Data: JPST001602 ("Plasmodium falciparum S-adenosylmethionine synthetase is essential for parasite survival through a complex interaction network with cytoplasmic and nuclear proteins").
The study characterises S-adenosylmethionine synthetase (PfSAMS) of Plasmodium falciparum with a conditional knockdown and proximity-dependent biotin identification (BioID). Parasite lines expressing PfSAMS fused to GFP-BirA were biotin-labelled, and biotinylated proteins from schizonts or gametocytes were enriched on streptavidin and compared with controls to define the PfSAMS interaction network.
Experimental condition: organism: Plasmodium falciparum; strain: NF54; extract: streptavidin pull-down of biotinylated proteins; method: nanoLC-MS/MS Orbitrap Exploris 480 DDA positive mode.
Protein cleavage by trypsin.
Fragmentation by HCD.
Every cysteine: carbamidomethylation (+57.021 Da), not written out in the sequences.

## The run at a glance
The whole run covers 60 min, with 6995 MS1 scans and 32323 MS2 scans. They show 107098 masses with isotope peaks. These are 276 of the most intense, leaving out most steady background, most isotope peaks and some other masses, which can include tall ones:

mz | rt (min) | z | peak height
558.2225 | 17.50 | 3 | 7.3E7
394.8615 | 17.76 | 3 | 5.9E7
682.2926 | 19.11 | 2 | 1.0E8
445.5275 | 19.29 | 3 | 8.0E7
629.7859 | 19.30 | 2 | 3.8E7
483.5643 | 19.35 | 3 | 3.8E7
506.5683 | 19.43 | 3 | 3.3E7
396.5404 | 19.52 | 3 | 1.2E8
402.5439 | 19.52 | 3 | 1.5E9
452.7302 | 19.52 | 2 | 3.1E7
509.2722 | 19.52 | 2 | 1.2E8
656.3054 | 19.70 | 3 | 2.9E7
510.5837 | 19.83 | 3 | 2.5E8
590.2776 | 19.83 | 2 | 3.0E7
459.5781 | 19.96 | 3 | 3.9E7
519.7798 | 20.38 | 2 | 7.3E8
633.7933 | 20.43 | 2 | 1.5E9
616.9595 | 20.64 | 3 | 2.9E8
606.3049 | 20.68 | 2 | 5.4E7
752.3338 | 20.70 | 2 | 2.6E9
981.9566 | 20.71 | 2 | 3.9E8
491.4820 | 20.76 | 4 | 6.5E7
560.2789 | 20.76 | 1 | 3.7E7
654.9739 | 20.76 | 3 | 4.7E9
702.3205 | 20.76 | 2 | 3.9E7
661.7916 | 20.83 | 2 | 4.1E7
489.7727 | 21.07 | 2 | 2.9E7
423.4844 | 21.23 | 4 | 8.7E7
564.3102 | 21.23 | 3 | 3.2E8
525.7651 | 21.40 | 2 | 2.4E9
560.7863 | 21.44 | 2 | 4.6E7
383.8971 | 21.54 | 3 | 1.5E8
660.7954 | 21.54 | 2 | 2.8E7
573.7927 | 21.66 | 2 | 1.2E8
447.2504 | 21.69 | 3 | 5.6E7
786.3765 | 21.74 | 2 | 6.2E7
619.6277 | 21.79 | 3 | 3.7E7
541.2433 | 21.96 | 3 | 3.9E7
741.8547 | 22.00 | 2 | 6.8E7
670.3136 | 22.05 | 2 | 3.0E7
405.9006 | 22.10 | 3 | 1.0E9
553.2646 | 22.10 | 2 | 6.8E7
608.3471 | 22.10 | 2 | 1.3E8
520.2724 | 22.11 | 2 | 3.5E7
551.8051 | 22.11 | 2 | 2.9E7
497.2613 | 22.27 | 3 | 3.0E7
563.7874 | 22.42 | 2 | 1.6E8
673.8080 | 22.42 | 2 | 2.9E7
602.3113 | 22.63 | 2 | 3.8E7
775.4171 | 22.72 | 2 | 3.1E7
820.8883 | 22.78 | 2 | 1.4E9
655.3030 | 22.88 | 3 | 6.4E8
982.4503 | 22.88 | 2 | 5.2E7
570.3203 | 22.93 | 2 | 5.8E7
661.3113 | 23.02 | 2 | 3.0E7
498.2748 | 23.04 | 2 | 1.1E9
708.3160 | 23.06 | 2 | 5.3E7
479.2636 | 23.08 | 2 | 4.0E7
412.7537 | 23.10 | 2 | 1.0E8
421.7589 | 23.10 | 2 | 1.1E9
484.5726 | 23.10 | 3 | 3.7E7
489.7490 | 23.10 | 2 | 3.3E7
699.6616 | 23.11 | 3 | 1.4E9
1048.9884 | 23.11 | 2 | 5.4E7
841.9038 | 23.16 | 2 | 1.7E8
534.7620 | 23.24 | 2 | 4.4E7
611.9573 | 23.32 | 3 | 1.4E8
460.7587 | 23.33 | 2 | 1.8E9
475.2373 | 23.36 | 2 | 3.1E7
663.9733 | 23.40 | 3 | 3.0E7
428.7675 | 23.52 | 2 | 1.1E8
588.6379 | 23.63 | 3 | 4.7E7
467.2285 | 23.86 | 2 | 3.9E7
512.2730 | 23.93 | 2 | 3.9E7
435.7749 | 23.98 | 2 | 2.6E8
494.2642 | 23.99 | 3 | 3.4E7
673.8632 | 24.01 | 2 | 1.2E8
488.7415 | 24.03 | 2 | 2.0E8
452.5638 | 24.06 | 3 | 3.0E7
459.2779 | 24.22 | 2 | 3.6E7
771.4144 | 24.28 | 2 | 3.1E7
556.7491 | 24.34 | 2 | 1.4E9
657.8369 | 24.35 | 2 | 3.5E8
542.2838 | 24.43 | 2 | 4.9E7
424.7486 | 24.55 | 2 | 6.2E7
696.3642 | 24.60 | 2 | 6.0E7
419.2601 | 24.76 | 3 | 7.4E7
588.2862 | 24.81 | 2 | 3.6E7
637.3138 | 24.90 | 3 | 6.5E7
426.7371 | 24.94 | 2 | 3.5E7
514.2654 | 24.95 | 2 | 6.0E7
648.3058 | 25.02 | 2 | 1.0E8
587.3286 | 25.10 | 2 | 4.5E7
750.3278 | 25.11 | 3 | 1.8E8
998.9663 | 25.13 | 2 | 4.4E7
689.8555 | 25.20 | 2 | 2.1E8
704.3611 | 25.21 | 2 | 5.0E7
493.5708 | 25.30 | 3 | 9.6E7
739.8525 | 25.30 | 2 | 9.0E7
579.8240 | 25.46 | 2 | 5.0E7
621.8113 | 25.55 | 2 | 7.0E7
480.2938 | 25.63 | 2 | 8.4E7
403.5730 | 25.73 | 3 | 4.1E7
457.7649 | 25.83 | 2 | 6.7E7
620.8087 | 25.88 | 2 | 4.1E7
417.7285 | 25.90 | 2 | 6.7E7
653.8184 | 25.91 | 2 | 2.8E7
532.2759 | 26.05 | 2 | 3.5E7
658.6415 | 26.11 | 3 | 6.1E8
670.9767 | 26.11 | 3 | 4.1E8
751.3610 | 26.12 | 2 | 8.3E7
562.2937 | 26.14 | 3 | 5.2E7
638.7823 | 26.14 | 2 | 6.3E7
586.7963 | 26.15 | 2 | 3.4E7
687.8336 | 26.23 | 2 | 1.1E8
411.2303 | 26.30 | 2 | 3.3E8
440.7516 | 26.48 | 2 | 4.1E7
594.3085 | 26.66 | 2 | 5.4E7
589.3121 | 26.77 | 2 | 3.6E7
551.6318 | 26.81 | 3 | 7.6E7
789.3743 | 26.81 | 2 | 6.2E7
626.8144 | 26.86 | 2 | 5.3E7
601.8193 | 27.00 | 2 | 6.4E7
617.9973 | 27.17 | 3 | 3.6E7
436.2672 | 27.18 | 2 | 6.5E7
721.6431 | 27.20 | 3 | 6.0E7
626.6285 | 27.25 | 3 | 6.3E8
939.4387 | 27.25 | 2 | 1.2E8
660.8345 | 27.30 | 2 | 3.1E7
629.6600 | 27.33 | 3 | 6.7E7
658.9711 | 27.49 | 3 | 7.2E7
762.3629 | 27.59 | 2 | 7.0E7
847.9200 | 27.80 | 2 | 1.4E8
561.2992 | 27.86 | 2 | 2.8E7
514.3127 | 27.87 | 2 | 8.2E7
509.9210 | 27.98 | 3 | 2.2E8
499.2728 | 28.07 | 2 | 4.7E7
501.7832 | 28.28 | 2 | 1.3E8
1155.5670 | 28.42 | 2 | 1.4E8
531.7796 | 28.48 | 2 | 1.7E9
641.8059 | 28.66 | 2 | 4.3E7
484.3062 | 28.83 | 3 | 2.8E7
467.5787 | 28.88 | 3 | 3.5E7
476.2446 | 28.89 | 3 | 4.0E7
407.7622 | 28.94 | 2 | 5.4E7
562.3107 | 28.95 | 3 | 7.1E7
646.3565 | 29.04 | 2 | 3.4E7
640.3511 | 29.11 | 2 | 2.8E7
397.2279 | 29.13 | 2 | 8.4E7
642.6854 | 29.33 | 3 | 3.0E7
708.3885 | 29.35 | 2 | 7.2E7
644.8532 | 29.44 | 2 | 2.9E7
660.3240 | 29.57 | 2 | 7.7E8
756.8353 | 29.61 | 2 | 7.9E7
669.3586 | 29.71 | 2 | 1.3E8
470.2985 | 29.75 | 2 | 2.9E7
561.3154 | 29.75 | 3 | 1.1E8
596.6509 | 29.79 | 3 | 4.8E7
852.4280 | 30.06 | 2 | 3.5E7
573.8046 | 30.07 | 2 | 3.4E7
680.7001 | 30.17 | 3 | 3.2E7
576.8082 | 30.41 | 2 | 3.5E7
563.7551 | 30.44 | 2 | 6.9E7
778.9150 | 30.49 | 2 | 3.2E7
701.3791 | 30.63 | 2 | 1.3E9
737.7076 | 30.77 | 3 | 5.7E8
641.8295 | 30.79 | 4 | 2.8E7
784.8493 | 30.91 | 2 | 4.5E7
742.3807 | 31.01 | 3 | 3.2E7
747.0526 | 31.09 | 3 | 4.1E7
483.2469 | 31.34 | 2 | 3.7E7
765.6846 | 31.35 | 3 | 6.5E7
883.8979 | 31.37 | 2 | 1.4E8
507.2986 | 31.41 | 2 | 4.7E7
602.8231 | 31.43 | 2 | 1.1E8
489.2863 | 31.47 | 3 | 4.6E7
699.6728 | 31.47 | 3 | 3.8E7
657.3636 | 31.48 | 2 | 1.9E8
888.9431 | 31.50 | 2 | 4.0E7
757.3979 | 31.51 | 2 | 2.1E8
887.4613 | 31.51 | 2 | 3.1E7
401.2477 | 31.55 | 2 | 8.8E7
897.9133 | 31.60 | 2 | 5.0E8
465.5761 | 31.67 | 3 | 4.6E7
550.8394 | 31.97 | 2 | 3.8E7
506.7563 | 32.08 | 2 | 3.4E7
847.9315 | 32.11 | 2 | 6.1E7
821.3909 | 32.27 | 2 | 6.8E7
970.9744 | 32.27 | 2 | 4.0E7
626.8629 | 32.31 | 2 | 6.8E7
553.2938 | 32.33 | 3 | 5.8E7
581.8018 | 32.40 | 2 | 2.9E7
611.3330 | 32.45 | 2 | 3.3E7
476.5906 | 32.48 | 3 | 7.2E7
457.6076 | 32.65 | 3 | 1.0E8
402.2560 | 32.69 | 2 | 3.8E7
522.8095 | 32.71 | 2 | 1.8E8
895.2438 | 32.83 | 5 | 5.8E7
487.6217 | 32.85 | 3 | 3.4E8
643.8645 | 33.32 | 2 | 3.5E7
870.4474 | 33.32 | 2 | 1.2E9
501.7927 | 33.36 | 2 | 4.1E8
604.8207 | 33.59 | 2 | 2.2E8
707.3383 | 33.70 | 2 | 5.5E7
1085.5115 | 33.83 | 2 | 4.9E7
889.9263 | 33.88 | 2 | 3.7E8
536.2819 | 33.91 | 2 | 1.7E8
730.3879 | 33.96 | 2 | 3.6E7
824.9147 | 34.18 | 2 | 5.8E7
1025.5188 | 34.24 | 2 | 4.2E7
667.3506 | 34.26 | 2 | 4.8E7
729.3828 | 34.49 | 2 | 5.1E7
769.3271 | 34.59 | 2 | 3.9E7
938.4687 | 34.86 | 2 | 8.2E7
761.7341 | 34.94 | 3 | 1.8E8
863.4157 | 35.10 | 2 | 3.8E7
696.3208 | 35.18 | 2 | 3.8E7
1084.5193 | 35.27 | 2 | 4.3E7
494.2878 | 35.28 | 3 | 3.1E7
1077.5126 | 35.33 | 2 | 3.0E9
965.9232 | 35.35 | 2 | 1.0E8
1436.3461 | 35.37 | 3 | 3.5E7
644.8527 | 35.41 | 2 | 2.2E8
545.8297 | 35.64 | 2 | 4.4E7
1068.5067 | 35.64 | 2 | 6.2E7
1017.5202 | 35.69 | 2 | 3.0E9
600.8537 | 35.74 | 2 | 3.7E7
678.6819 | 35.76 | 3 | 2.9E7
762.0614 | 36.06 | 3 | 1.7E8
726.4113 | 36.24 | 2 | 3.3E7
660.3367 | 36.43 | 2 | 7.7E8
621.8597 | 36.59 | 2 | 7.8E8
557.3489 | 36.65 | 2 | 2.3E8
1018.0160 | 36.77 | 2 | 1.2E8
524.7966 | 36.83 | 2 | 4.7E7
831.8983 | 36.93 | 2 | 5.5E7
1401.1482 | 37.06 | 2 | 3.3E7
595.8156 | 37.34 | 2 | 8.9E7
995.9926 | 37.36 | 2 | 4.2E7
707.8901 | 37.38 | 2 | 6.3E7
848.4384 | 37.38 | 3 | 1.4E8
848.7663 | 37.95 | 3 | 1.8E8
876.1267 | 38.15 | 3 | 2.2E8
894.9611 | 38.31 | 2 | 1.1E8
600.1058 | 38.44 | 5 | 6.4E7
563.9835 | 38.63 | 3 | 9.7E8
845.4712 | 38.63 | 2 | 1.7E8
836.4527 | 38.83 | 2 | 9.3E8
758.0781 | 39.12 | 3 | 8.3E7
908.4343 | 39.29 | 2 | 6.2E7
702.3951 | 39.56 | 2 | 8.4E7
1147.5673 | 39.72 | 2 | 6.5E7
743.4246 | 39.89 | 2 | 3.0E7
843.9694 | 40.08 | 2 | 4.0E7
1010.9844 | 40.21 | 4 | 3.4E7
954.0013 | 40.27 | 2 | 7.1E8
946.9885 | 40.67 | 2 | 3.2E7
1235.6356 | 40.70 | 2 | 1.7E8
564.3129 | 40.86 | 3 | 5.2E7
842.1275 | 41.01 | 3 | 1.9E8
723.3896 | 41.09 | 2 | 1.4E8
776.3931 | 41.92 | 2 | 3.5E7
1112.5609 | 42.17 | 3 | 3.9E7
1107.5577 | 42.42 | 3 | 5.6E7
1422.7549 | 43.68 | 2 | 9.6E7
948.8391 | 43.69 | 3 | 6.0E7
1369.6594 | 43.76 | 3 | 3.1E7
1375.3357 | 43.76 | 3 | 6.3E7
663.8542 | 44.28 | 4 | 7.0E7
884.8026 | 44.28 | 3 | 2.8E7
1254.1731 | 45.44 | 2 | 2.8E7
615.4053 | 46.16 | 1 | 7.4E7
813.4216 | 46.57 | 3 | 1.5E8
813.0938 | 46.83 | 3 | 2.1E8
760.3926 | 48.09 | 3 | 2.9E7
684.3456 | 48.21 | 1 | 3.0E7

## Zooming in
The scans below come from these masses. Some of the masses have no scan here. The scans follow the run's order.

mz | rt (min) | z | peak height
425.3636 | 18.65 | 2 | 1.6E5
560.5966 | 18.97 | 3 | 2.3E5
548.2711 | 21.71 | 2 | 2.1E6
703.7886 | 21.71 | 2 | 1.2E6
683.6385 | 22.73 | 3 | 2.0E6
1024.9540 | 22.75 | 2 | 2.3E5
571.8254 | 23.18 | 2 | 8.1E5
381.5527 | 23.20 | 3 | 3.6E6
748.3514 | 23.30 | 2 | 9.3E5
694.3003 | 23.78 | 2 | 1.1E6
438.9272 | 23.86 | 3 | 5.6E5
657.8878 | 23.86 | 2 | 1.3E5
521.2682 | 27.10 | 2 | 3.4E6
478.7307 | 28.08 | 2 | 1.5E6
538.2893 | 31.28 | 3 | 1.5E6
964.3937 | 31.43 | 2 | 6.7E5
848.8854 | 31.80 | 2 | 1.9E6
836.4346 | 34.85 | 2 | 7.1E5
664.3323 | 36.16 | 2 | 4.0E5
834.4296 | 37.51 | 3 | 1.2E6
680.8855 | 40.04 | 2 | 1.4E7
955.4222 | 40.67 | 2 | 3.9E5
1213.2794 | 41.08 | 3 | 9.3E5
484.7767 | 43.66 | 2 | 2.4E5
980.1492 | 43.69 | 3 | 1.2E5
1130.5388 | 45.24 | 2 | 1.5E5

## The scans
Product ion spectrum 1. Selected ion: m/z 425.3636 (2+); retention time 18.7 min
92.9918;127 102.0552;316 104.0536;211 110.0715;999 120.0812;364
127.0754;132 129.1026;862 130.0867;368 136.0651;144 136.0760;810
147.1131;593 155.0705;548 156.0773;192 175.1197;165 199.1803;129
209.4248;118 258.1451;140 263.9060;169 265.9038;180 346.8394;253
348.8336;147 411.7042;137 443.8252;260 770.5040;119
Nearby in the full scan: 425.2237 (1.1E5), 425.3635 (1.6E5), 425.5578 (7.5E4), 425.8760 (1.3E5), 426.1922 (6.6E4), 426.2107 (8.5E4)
Best match: not identified

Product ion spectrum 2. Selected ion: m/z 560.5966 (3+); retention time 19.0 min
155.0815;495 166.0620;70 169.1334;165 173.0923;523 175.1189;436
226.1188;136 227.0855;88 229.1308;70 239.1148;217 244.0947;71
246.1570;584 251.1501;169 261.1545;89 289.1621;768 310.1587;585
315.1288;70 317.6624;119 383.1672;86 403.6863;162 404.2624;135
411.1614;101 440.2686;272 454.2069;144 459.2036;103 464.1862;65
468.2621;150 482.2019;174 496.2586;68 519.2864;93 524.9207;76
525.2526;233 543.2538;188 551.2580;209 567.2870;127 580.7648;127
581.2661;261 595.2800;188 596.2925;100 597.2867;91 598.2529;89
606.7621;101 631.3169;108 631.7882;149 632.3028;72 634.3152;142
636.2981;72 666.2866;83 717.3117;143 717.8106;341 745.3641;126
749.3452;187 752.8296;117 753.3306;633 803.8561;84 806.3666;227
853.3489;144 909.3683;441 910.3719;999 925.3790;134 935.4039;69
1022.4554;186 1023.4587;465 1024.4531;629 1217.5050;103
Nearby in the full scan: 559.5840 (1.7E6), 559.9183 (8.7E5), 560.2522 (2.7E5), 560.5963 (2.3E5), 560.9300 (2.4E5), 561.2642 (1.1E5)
Best match: K(bio)IYNEGDDDTKR [90%]
Marked peaks: y1 (175.1189) | y3 (404.2624) | y4 (519.2864) | y5 (634.3152) | y5^2 (317.6624) | y6 (749.3452) | y7 (806.3666) | y7^2 (403.6863) | y8 (935.4039) | y10^2 (606.7621) | b2 (468.2621) | b3 (631.3169) | b4 (745.3641) | b11^2 (753.3306) | y8-H2O^2 (459.2036) | y10-NH3^2 (598.2529) | b2-NH3^2 (226.1188) | a2 (440.2686)

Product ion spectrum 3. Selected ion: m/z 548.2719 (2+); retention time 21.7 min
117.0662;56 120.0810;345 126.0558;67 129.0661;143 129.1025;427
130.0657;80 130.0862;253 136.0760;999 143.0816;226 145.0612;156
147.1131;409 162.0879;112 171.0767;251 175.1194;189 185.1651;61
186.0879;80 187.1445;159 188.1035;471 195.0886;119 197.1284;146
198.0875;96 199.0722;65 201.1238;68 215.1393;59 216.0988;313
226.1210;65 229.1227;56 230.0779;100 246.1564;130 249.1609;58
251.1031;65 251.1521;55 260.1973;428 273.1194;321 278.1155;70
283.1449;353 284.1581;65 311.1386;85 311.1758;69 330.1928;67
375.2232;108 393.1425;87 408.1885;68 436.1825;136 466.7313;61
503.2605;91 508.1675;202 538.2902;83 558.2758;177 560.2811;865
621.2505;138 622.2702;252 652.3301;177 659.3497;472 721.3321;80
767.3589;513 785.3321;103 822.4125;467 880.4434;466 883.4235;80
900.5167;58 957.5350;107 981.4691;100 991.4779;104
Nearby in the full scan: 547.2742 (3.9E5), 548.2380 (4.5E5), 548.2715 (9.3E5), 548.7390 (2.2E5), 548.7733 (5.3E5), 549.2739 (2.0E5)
Best match: NTLDNYDIK [99%]
Marked peaks: y1 (147.1131) | y2 (260.1973) | y3 (375.2232) | y4 (538.2902) | y5 (652.3301) | y6 (767.3589) | y7 (880.4434) | b2 (216.0988) | y1-H2O (129.1025) | y1-NH3 (130.0862) | b2-H2O (198.0875) | b2-NH3 (199.0722) | b3-H2O (311.1758) | a2 (188.1035) | int. DNY (393.1425) | int. DNYD (508.1675) | Imm-Y (136.0760)

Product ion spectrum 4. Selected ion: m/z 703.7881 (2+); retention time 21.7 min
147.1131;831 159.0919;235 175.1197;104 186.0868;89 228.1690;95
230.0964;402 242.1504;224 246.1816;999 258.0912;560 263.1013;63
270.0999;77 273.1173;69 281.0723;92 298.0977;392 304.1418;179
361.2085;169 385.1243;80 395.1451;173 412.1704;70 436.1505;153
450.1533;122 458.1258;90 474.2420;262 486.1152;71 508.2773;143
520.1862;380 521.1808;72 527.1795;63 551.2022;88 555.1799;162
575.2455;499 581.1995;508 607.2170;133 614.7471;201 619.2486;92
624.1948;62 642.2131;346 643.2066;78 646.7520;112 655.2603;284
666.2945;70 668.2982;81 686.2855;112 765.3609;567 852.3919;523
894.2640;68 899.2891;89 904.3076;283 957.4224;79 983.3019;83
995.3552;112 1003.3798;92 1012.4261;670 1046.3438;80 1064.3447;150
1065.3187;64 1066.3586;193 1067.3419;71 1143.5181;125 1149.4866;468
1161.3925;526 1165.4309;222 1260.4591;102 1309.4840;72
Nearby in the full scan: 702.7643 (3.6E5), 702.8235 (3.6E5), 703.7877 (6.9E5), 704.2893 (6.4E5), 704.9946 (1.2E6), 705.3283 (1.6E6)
Best match: PCHCSPCFDVK [99%]
Marked peaks: y1 (147.1131) | y2 (246.1816) | y3 (361.2085) | y4 (508.2773) | y6 (765.3609) | y7 (852.3919) | y8 (1012.4261) | y9 (1149.4866) | y9^2 (575.2455) | y10^2 (655.2603) | b2 (258.0912) | b4 (555.1799) | b5 (642.2131) | b7 (899.2891) | b7^2 (450.1533) | b9 (1161.3925) | b9^2 (581.1995) | b10 (1260.4591) | y2-H2O (228.1690) | y10-NH3^2 (646.7520) | a2 (230.0964) | int. FD (263.1013) | int. CH-CO (270.0999) | int. CH (298.0977) | int. CHC (458.1258) | int. PCFD (520.1862)

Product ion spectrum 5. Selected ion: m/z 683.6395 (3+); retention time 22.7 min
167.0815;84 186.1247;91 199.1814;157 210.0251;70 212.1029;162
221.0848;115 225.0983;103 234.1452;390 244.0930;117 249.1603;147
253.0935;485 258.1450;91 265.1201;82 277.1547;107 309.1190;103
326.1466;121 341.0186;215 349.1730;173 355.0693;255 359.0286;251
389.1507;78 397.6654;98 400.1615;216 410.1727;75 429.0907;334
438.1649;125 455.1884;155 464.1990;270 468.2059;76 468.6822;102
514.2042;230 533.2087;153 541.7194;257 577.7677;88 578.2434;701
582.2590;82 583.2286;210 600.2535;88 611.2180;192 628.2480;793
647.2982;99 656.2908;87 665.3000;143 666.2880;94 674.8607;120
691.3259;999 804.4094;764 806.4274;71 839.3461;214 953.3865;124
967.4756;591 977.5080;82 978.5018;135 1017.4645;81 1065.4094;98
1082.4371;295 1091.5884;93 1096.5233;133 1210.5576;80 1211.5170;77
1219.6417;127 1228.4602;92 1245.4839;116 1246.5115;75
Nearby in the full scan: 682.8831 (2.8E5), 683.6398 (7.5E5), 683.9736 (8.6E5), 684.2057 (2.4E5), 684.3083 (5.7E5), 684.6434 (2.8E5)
Best match: DHFNNPNNEYLINDDSK [99%]
Marked peaks: y2 (234.1452) | y3 (349.1730) | y4 (464.1990) | y5 (578.2434) | y6 (691.3259) | y7 (804.4094) | y8 (967.4756) | y9 (1096.5233) | y10 (1210.5576) | b2 (253.0935) | b3 (400.1615) | b4 (514.2042) | b5 (628.2480) | b7 (839.3461) | b8 (953.3865) | b9 (1082.4371) | b9^2 (541.7194) | b10 (1245.4839) | b5-NH3 (611.2180) | b8-NH3^2 (468.6822) | b9-NH3 (1065.4094) | b9-NH3^2 (533.2087) | b10-NH3 (1228.4602) | a2 (225.0983) | a5 (600.2535) | int. NP (212.1029) | int. NE (244.0930) | int. YL-CO (249.1603) | int. YL (277.1547) | int. NNP (326.1466) | int. PNNE (455.1884)

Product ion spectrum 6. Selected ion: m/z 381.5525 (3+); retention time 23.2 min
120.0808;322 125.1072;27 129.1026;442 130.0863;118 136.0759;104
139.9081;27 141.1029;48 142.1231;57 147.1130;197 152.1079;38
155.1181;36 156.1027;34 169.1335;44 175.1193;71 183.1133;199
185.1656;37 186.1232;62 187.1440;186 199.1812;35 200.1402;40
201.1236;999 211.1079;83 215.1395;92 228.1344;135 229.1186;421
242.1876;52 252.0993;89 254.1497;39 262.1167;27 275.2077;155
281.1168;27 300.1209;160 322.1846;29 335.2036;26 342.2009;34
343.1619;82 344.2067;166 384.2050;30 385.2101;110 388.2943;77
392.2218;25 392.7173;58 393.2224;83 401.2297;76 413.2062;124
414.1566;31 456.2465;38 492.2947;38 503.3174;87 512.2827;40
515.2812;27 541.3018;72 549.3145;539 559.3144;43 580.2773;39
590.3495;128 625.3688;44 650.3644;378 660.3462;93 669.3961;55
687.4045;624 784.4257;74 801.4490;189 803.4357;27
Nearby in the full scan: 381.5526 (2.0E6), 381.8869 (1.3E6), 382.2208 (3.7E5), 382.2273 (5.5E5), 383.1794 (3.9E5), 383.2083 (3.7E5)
Best match: IDLNPSDIKK [99%]
Marked peaks: y1 (147.1130) | y2 (275.2077) | y3 (388.2943) | y4 (503.3174) | y5 (590.3495) | y6 (687.4045) | y6^2 (344.2067) | y7 (801.4490) | y7^2 (401.2297) | y9^2 (515.2812) | b2 (229.1186) | b3 (342.2009) | b4 (456.2465) | y1-H2O (129.1026) | y1-NH3 (130.0863) | y6-H2O (669.3961) | y6-H2O^2 (335.2036) | y7-NH3 (784.4257) | y7-H2O^2 (392.2218) | y7-NH3^2 (392.7173) | b2-H2O (211.1079) | a2 (201.1236) | int. LN-CO (200.1402) | int. LN (228.1344) | int. IK (242.1876) | int. PSD (300.1209) | int. DLN (343.1619) | int. PSDI (413.2062) | int. PSDIK (541.3018)

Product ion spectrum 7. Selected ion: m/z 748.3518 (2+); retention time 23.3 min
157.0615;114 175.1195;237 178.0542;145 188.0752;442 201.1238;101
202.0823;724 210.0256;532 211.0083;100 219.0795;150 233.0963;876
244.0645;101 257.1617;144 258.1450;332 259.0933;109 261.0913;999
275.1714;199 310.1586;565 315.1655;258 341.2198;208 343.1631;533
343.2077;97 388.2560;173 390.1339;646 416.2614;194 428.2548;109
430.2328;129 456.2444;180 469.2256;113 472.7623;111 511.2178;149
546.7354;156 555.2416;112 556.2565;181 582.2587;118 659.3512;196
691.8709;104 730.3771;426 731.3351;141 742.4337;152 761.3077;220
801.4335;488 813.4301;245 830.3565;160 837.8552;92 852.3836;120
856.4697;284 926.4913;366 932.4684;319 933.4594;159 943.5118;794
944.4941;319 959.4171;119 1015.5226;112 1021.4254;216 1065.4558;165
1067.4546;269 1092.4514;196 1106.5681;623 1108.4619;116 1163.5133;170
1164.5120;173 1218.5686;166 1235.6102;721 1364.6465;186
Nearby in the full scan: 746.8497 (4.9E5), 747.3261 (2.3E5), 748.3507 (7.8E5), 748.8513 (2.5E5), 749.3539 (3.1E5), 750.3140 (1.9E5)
Best match: MEEYSNK(bio)IQK [90%]
Marked peaks: y2 (275.1714) | y3 (388.2560) | y4 (742.4337) | y5 (856.4697) | y6 (943.5118) | y7 (1106.5681) | y8 (1235.6102) | y9 (1364.6465) | b2 (261.0913) | b3 (390.1339) | y2-H2O (257.1617) | y2-NH3 (258.1450) | a2 (233.0963) | int. SNK(bio) (556.2565)

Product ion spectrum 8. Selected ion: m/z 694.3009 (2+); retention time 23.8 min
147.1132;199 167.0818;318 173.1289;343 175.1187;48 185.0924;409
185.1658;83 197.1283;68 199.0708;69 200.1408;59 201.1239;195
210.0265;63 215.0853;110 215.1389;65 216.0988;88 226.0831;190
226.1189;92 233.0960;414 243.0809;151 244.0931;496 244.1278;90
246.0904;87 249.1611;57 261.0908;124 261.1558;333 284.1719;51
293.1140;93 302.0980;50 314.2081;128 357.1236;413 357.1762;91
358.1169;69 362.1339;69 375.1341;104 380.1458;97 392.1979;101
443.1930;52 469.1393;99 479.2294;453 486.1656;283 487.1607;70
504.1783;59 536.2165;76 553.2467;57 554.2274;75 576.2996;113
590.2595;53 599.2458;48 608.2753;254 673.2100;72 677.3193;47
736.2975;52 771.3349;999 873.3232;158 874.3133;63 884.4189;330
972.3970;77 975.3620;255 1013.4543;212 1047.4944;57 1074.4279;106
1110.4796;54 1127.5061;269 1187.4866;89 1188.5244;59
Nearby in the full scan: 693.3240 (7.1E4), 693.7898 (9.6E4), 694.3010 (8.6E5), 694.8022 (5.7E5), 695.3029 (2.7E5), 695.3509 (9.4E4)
Best match: EMNEIYESMNK [99%]
Marked peaks: y1 (147.1132) | y2 (261.1558) | y3 (392.1979) | y4 (479.2294) | y5 (608.2753) | y6 (771.3349) | y7 (884.4189) | y8 (1013.4543) | y9 (1127.5061) | b2 (261.0908) | b3 (375.1341) | b4 (504.1783) | y2-NH3 (244.1278) | y5-H2O (590.2595) | y9-NH3 (1110.4796) | b2-H2O (243.0809) | b3-H2O (357.1236) | b4-H2O (486.1656) | b5-H2O (599.2458) | a2 (233.0960) | int. NE-CO (216.0988) | int. NE-H2O (226.0831) | int. NE (244.0931) | int. MN (246.0904) | int. YE (293.1140) | int. NEI (357.1762) | int. YES-H2O (362.1339) | int. YES (380.1458)

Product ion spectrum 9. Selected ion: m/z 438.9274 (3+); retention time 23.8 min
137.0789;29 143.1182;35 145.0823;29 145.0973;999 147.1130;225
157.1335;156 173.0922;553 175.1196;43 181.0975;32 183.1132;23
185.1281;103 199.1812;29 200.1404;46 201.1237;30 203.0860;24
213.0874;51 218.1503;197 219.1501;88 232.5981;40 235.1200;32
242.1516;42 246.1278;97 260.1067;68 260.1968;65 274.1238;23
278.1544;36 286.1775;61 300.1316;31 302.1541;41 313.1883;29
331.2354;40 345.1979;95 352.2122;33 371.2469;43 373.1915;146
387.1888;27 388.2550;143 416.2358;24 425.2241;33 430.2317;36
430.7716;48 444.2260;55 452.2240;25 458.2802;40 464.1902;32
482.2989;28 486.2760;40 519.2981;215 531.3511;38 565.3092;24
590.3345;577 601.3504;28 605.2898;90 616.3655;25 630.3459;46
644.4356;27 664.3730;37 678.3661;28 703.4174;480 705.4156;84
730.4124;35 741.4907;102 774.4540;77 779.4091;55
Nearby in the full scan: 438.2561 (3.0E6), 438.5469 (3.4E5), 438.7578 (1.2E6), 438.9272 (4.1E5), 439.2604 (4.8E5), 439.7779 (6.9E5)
Best match: LKETLNENLIK [90%]
Marked peaks: y1 (147.1130) | y2 (260.1968) | y5 (616.3655) | y6 (730.4124) | y10^2 (601.3504)
Likely also present: HPIISALK (2+), giving b2 (235.1200) | y3 (331.2354) | y5 (531.3511) | y6 (644.4356) | y7 (741.4907)

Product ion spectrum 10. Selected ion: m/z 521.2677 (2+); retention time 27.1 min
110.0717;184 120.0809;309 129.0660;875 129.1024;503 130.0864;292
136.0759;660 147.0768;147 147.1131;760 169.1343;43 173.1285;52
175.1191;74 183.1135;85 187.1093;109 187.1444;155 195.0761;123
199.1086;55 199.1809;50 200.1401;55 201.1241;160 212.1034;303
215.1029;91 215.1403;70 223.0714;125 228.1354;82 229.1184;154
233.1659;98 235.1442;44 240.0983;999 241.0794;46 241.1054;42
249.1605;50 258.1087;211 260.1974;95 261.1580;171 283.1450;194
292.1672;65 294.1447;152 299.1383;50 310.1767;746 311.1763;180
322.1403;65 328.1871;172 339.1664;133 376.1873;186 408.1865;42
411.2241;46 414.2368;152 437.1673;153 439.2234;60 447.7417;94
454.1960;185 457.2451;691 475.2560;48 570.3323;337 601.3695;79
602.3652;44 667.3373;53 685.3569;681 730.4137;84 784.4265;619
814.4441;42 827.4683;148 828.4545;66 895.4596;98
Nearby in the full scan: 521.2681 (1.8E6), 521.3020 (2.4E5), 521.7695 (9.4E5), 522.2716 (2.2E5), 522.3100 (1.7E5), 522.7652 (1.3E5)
Best match: EQVDIFYK [99%]
Marked peaks: y1 (147.1131) | y2 (310.1767) | y3 (457.2451) | y4 (570.3323) | y5 (685.3569) | y6 (784.4265) | b2 (258.1087) | y1-H2O (129.1024) | y1-NH3 (130.0864) | y2-H2O (292.1672) | y7-NH3 (895.4596) | y7-H2O^2 (447.7417) | b2-H2O (240.0983) | b2-NH3 (241.0794) | b3-H2O (339.1664) | b4-H2O (454.1960) | int. VD-CO (187.1093) | int. QV-CO (200.1401) | int. DI-CO (201.1241) | int. VD (215.1029) | int. QV (228.1354) | int. DI (229.1184) | int. IF-CO (233.1659) | int. IF (261.1580) | int. VDI (328.1871) | int. DIF (376.1873) | int. VDIF (475.2560) | Imm-F (120.0809) | Imm-Y (136.0759)

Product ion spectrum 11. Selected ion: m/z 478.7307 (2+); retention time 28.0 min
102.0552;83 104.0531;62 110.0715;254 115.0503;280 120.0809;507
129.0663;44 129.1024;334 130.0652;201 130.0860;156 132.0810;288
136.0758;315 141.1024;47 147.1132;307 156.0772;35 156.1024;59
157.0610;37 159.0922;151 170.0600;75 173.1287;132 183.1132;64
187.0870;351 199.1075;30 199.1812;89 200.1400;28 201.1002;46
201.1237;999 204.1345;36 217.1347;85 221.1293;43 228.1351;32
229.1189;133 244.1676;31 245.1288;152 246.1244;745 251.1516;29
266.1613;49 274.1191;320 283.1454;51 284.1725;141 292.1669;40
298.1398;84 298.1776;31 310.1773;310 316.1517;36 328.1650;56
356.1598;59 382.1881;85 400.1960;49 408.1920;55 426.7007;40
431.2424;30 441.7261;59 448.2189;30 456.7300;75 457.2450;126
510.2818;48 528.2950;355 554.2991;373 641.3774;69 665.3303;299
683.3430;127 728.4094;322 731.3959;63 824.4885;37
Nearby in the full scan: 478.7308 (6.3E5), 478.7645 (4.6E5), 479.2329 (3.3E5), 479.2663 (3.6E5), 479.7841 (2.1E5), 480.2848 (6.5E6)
Best match: SWEPFYK [99%]
Marked peaks: y1 (147.1132) | y2 (310.1773) | y3 (457.2450) | y4 (554.2991) | y5 (683.3430) | b2 (274.1191) | y1-H2O (129.1024) | y1-NH3 (130.0860) | y2-H2O (292.1669) | y5-H2O (665.3303) | y6-NH3^2 (426.7007) | a2 (246.1244) | int. PFY (408.1920) | Imm-E (102.0552) | Imm-F (120.0809) | Imm-Y (136.0758) | Imm-W (159.0922)

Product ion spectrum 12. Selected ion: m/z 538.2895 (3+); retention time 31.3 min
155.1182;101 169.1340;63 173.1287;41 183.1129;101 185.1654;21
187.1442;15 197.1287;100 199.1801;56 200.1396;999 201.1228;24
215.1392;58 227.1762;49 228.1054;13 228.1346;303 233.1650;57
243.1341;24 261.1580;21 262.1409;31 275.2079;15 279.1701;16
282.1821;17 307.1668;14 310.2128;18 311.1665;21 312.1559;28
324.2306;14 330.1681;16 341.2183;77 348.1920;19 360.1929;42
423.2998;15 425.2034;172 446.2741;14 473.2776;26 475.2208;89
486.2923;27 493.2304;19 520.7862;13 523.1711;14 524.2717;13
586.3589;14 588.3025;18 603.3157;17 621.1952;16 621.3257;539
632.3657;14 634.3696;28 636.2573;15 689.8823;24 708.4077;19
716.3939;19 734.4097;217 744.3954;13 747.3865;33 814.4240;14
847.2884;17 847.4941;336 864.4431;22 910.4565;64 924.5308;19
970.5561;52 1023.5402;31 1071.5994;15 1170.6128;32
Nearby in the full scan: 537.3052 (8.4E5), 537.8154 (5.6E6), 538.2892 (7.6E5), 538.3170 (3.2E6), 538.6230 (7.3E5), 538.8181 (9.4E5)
Best match: IESLFIYDEDIKK [90%]
Marked peaks: y2 (275.2079) | y5 (632.3657) | y6 (747.3865) | y7 (910.4565) | y8 (1023.5402) | y9 (1170.6128) | b2 (243.1341) | b3 (330.1681) | y4-NH3 (486.2923) | b3-H2O (312.1559) | a2 (215.1392)
Likely also present: NIILPVYDK (2+), giving b2 (228.1346) | y2 (262.1409) | b3 (341.2183) | y3 (425.2034) | y4 (524.2717) | y5 (621.3257) | y6 (734.4097) | y7 (847.4941)

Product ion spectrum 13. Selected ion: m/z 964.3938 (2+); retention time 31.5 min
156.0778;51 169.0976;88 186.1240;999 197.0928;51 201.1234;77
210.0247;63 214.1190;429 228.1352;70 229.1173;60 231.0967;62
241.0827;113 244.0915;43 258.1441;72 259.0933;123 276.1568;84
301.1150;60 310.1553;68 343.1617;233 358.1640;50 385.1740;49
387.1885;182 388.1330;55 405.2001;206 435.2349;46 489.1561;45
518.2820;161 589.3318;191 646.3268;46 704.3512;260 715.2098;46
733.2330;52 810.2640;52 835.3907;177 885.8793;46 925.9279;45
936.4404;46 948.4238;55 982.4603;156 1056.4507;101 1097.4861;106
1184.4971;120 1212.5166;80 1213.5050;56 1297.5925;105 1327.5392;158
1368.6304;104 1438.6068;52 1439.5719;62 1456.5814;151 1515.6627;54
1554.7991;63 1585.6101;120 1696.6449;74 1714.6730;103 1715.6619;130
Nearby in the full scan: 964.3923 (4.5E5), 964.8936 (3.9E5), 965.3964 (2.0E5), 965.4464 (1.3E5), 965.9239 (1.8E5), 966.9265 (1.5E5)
Best match: NVEEEDDDFMDAIEEK [99%]
Marked peaks: y2 (276.1568) | y3 (405.2001) | y4 (518.2820) | y6 (704.3512) | y7 (835.3907) | y8 (982.4603) | y9 (1097.4861) | y10 (1212.5166) | y11 (1327.5392) | y12 (1456.5814) | y13 (1585.6101) | y14 (1714.6730) | b2 (214.1190) | b3 (343.1617) | y2-H2O (258.1441) | y3-H2O (387.1885) | y12-NH3 (1439.5719) | y14-H2O (1696.6449) | b2-NH3 (197.0928) | a2 (186.1240) | int. VE-CO (201.1234) | int. VE (229.1173) | int. EE-CO (231.0967) | int. EE-H2O (241.0827) | int. EE (259.0933) | int. VEE (358.1640) | y14 M+1 (1715.6619)

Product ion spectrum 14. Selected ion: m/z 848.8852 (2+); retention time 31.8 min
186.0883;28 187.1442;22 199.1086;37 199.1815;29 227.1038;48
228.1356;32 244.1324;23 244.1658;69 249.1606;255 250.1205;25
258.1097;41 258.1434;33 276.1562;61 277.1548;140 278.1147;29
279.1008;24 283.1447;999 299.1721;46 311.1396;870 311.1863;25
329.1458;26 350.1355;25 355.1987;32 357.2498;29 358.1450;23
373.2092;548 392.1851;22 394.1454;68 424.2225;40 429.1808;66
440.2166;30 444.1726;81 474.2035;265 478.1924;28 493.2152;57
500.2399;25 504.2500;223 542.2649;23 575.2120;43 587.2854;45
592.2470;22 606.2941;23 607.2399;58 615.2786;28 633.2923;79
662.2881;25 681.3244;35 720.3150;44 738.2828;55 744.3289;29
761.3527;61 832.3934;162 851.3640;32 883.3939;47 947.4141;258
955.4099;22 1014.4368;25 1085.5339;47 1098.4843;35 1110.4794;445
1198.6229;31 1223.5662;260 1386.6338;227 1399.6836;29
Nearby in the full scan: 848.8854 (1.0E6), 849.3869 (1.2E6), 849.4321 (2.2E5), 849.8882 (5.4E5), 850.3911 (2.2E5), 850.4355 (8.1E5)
Best match: YFYLYDAQEMPEK [99%]
Marked peaks: y2 (276.1562) | y3 (373.2092) | y4 (504.2500) | y5 (633.2923) | y6 (761.3527) | y7 (832.3934) | y8 (947.4141) | y9 (1110.4794) | y10 (1223.5662) | y11 (1386.6338) | b2 (311.1396) | b3 (474.2035) | b4 (587.2854) | y2-H2O (258.1434) | y3-H2O (355.1987) | y5-H2O (615.2786) | y6-NH3 (744.3289) | a2 (283.1447) | int. PE-CO (199.1086) | int. PE (227.1038) | int. YL-CO (249.1606) | int. QE (258.1097) | int. YL (277.1548) | int. YD (279.1008) | int. AQE (329.1458) | int. YDA (350.1355) | int. EMP (358.1450) | int. LYD (392.1851) | int. FYL (424.2225) | int. YLY (440.2166) | int. DAQE (444.1726) | int. YDAQ (478.1924)

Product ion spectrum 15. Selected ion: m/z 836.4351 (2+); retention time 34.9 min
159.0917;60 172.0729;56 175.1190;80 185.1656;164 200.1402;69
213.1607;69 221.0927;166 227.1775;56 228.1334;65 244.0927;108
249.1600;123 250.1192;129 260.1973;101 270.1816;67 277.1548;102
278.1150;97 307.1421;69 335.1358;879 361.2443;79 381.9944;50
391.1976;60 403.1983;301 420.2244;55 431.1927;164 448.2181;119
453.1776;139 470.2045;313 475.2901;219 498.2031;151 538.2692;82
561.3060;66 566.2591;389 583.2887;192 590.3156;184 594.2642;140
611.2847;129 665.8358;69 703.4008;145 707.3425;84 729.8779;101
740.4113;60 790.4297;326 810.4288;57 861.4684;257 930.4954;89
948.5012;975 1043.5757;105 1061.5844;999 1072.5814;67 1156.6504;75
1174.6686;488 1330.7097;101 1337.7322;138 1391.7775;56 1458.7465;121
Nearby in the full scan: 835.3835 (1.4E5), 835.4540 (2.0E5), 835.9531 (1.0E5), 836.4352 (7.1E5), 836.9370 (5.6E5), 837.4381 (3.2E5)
Best match: YGNYLLSASLDNTLK [99%]
Marked peaks: y2 (260.1973) | y3 (361.2443) | y4 (475.2901) | y5 (590.3156) | y6 (703.4008) | y7 (790.4297) | y8 (861.4684) | y9 (948.5012) | y10 (1061.5844) | y11 (1174.6686) | y12 (1337.7322) | b2 (221.0927) | b3 (335.1358) | b4 (498.2031) | b5 (611.2847) | y9-H2O (930.4954) | y10-H2O (1043.5757) | y11-H2O (1156.6504) | b6-NH3 (707.3425) | a3 (307.1421) | a4 (470.2045) | a5 (583.2887) | int. GN (172.0729) | int. LL (227.1775) | int. YL-CO (249.1600) | int. NY-CO (250.1192) | int. YL (277.1548) | int. NY (278.1150) | int. NYL (391.1976) | int. GNYL (448.2181)

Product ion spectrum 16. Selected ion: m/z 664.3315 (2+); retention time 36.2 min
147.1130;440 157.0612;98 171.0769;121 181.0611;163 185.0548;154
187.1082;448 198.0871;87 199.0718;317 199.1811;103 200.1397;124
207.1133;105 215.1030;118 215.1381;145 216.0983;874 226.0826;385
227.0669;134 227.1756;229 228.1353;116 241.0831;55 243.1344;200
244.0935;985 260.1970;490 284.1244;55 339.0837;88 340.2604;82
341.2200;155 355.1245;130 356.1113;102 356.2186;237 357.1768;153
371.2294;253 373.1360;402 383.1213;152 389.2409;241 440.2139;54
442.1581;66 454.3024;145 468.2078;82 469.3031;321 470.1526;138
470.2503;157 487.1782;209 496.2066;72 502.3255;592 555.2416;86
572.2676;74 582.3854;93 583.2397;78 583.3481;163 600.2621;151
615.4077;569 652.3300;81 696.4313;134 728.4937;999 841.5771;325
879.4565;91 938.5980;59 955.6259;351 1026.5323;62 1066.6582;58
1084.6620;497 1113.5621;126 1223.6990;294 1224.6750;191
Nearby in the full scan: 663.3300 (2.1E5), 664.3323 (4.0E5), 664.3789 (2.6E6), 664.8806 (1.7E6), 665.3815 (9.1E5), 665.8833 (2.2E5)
Best match: DVSFNIDNYLK [90%]
Marked peaks: y1 (147.1130) | y2 (260.1970) | y5 (652.3300) | y7 (879.4565) | y8 (1026.5323) | y9 (1113.5621) | b2 (215.1030) | b3-H2O (284.1244) | a2 (187.1082)
Likely also present: NEENILILEIK (2+), giving b2 (244.0935) | b3 (373.1360) | y3 (389.2409) | b4 (487.1782) | y4 (502.3255) | b5 (600.2621) | y5 (615.4077) | y6 (728.4937) | y7 (841.5771) | y8 (955.6259) | y9 (1084.6620)

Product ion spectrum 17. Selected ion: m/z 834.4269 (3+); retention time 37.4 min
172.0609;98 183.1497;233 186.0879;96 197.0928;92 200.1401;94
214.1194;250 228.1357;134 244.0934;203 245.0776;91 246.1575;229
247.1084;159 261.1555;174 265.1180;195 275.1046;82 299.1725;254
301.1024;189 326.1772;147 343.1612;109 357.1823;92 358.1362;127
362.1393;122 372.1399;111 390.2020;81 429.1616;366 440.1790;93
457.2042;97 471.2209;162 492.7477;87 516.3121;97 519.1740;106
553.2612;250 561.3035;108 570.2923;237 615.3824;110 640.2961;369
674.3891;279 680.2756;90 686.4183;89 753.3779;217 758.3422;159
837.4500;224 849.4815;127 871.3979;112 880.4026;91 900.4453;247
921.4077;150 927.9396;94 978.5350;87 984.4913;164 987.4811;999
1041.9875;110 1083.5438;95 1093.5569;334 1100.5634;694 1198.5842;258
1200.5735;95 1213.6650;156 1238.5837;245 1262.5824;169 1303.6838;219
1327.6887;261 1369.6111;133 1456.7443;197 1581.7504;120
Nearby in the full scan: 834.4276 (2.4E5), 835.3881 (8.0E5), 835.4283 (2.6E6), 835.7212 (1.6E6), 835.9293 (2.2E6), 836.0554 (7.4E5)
Best match: KGFEVIYM(ox)VDPIDEYAVQQLK [99%]
Marked peaks: y4 (516.3121) | y5 (615.3824) | y6 (686.4183) | y7 (849.4815) | y8 (978.5350) | y9 (1093.5569) | y11 (1303.6838) | b5 (561.3035) | b6 (674.3891) | b7 (837.4500) | b8 (984.4913) | b8^2 (492.7477) | b9 (1083.5438) | b10 (1198.5842) | b13-H2O^2 (753.3779) | int. AVQ (299.1725) | int. M(ox)VD (362.1393)

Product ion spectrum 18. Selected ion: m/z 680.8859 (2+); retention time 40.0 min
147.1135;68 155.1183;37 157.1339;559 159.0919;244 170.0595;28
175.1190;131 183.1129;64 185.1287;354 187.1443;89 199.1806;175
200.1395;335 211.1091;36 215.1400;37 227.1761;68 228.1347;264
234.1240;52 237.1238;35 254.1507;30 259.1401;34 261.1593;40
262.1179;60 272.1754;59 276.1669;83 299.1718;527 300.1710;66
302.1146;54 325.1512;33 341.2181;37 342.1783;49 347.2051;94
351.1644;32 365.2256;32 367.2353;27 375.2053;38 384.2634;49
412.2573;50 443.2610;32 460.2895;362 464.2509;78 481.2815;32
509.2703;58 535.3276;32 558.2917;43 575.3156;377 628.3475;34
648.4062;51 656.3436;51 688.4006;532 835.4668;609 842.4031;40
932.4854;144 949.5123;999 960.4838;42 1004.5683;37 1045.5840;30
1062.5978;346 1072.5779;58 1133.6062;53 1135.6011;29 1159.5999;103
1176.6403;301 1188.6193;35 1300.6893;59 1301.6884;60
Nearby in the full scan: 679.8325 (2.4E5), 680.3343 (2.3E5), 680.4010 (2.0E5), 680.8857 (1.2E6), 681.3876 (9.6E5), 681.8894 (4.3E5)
Best match: ALNLNFIDLATR [99%]
Marked peaks: y1 (175.1190) | y2 (276.1669) | y3 (347.2051) | y4 (460.2895) | y5 (575.3156) | y6 (688.4006) | y7 (835.4668) | y8 (949.5123) | y9 (1062.5978) | y10 (1176.6403) | b2 (185.1287) | b3 (299.1718) | b4 (412.2573) | y2-NH3 (259.1401) | y4-NH3 (443.2610) | y5-NH3 (558.2917) | y8-NH3 (932.4854) | b5-NH3 (509.2703) | b6-NH3 (656.3436) | a2 (157.1339) | a4 (384.2634) | int. LN-CO (200.1395) | int. LN (228.1347) | int. NF-CO (234.1240) | int. FI (261.1593) | int. NF (262.1179) | int. LNL (341.2181) | int. NLN (342.1783) | int. LNF (375.2053)

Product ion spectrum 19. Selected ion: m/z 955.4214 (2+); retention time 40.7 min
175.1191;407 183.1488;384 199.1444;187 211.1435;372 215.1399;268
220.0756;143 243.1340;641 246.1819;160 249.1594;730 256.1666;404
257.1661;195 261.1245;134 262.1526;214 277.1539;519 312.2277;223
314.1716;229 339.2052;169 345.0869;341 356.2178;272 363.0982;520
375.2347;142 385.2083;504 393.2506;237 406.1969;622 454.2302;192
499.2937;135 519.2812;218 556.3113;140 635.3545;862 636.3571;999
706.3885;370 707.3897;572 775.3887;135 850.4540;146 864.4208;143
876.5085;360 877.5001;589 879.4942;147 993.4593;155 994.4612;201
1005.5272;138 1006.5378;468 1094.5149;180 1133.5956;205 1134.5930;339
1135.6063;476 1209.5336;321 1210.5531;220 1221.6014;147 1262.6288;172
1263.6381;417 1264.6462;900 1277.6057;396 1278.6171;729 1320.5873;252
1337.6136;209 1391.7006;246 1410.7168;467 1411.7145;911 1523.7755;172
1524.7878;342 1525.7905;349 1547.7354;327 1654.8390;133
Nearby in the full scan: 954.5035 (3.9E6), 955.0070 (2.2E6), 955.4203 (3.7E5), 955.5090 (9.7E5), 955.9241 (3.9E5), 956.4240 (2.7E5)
Best match: CSDPLQDEDFFYFVK [90%]
Marked peaks: y2 (246.1819) | y3 (393.2506) | y4 (556.3113) | y6 (850.4540) | y8 (1094.5149) | y9 (1209.5336) | y10 (1337.6136) | y12 (1547.7354) | b3 (363.0982) | y10-NH3 (1320.5873) | b3-H2O (345.0869) | a2 (220.0756)
Likely also present: AALELFEQEGLAPYLSR (2+), giving y1 (175.1191) | b3 (256.1666) | y2 (262.1526) | y3 (375.2347) | b4 (385.2083) | y5 (635.3545) | y6 (706.3885) | y10 (1133.5956)

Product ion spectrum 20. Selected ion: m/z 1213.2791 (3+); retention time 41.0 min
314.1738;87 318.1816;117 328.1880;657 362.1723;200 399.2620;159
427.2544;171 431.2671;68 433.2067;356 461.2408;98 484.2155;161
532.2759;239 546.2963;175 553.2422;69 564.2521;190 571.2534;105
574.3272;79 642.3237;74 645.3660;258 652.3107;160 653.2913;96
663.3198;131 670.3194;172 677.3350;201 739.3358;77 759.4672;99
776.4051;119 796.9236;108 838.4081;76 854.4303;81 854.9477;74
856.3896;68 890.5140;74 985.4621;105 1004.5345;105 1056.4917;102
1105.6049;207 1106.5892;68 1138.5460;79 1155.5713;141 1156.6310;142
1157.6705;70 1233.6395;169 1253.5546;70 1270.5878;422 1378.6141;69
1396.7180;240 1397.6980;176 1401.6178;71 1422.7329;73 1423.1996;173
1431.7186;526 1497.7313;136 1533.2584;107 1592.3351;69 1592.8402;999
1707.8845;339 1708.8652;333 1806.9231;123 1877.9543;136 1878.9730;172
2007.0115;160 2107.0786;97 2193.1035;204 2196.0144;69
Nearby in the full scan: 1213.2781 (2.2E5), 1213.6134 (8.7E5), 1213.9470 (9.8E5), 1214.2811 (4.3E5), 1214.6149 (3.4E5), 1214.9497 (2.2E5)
Best match: IVDVFAMPQSGNSVSVEAVDPVYQTNMLEELKK [99%]
Marked peaks: y6 (759.4672) | y7 (890.5140) | y8 (1004.5345) | y9 (1105.6049) | y10 (1233.6395) | y11 (1396.7180) | y13 (1592.8402) | y13^2 (796.9236) | y14 (1707.8845) | y14^2 (854.4303) | y15 (1806.9231) | y16 (1877.9543) | y17 (2007.0115) | y19 (2193.1035) | y26^2 (1431.7186) | b3 (328.1880) | b4 (427.2544) | b5 (574.3272) | b6 (645.3660) | b7 (776.4051) | y26-H2O^2 (1422.7329) | y26-NH3^2 (1423.1996) | a4 (399.2620) | int. VDV (314.1738) | int. VFA (318.1816) | int. DVF (362.1723) | int. DVFA (433.2067) | int. VDVF (461.2408) | int. PQSGN (484.2155) | y16 M+1 (1878.9730)

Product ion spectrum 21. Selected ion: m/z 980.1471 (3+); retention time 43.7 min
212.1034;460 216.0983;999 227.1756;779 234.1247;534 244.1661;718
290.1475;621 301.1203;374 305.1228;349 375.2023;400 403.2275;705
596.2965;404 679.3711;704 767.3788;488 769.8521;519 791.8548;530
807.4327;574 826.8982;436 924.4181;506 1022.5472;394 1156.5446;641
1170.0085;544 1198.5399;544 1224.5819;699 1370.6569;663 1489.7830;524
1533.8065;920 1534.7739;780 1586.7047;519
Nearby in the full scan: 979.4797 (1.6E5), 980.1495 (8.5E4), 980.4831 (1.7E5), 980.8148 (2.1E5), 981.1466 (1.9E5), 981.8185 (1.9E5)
Best match: unassigned

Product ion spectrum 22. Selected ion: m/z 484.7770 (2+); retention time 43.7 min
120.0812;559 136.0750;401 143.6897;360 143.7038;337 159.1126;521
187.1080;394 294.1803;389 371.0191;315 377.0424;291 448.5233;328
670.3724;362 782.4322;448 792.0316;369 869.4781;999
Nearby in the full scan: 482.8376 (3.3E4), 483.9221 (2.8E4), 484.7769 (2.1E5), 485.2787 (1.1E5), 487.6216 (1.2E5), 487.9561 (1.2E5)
Best match: VSIFDIFK [65%]
Marked peaks: y2 (294.1803) | y6 (782.4322) | y7 (869.4781) | b2 (187.1080) | a2 (159.1126) | Imm-F (120.0812)

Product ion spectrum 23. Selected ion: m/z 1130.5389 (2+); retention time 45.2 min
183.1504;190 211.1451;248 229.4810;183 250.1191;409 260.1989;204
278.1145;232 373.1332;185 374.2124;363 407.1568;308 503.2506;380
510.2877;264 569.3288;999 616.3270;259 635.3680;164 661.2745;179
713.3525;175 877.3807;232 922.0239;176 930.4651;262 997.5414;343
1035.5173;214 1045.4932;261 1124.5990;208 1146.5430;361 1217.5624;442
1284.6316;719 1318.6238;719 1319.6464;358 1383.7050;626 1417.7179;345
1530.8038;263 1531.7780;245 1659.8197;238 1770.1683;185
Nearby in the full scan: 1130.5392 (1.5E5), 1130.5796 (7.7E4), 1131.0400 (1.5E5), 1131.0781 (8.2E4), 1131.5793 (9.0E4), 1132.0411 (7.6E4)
Best match: NYENENIVCLDCLISYLK [90%]
Marked peaks: y2 (260.1989) | y4 (510.2877) | y9 (1124.5990) | y10 (1284.6316) | y11 (1383.7050) | b2 (278.1145) | b3 (407.1568) | b7 (877.3807) | a2 (250.1191) | int. ENE (373.1332)
Likely also present: VEPLYELVTATDFAYSSTVR (2+), giving y8 (930.4651) | y9 (1045.4932) | y10 (1146.5430) | y12 (1318.6238) | y15 (1659.8197)

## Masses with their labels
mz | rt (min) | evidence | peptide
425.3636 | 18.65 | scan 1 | unknown
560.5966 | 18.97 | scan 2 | K(bio)IYNEGDDDTKR
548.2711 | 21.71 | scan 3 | NTLDNYDIK
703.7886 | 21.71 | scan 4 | PCHCSPCFDVK
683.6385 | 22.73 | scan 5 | DHFNNPNNEYLINDDSK
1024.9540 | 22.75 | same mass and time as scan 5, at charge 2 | DHFNNPNNEYLINDDSK
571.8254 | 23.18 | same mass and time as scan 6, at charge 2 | IDLNPSDIKK
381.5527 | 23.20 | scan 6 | IDLNPSDIKK
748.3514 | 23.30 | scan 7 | MEEYSNK(bio)IQK
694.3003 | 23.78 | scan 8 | EMNEIYESMNK
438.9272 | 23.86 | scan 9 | LKETLNENLIK
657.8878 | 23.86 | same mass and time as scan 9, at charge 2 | LKETLNENLIK
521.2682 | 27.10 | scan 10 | EQVDIFYK
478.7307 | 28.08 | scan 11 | SWEPFYK
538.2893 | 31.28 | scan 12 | IESLFIYDEDIKK
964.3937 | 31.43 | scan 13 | NVEEEDDDFMDAIEEK
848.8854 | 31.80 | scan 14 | YFYLYDAQEMPEK
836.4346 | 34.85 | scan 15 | YGNYLLSASLDNTLK
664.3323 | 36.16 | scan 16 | DVSFNIDNYLK
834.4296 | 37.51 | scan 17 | KGFEVIYM(ox)VDPIDEYAVQQLK
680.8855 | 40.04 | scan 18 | ALNLNFIDLATR
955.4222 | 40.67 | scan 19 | CSDPLQDEDFFYFVK
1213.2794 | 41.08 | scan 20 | IVDVFAMPQSGNSVSVEAVDPVYQTNMLEELKK
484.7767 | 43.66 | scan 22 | VSIFDIFK (uncertain)
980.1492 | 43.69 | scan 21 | unknown
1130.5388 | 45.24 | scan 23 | NYENENIVCLDCLISYLK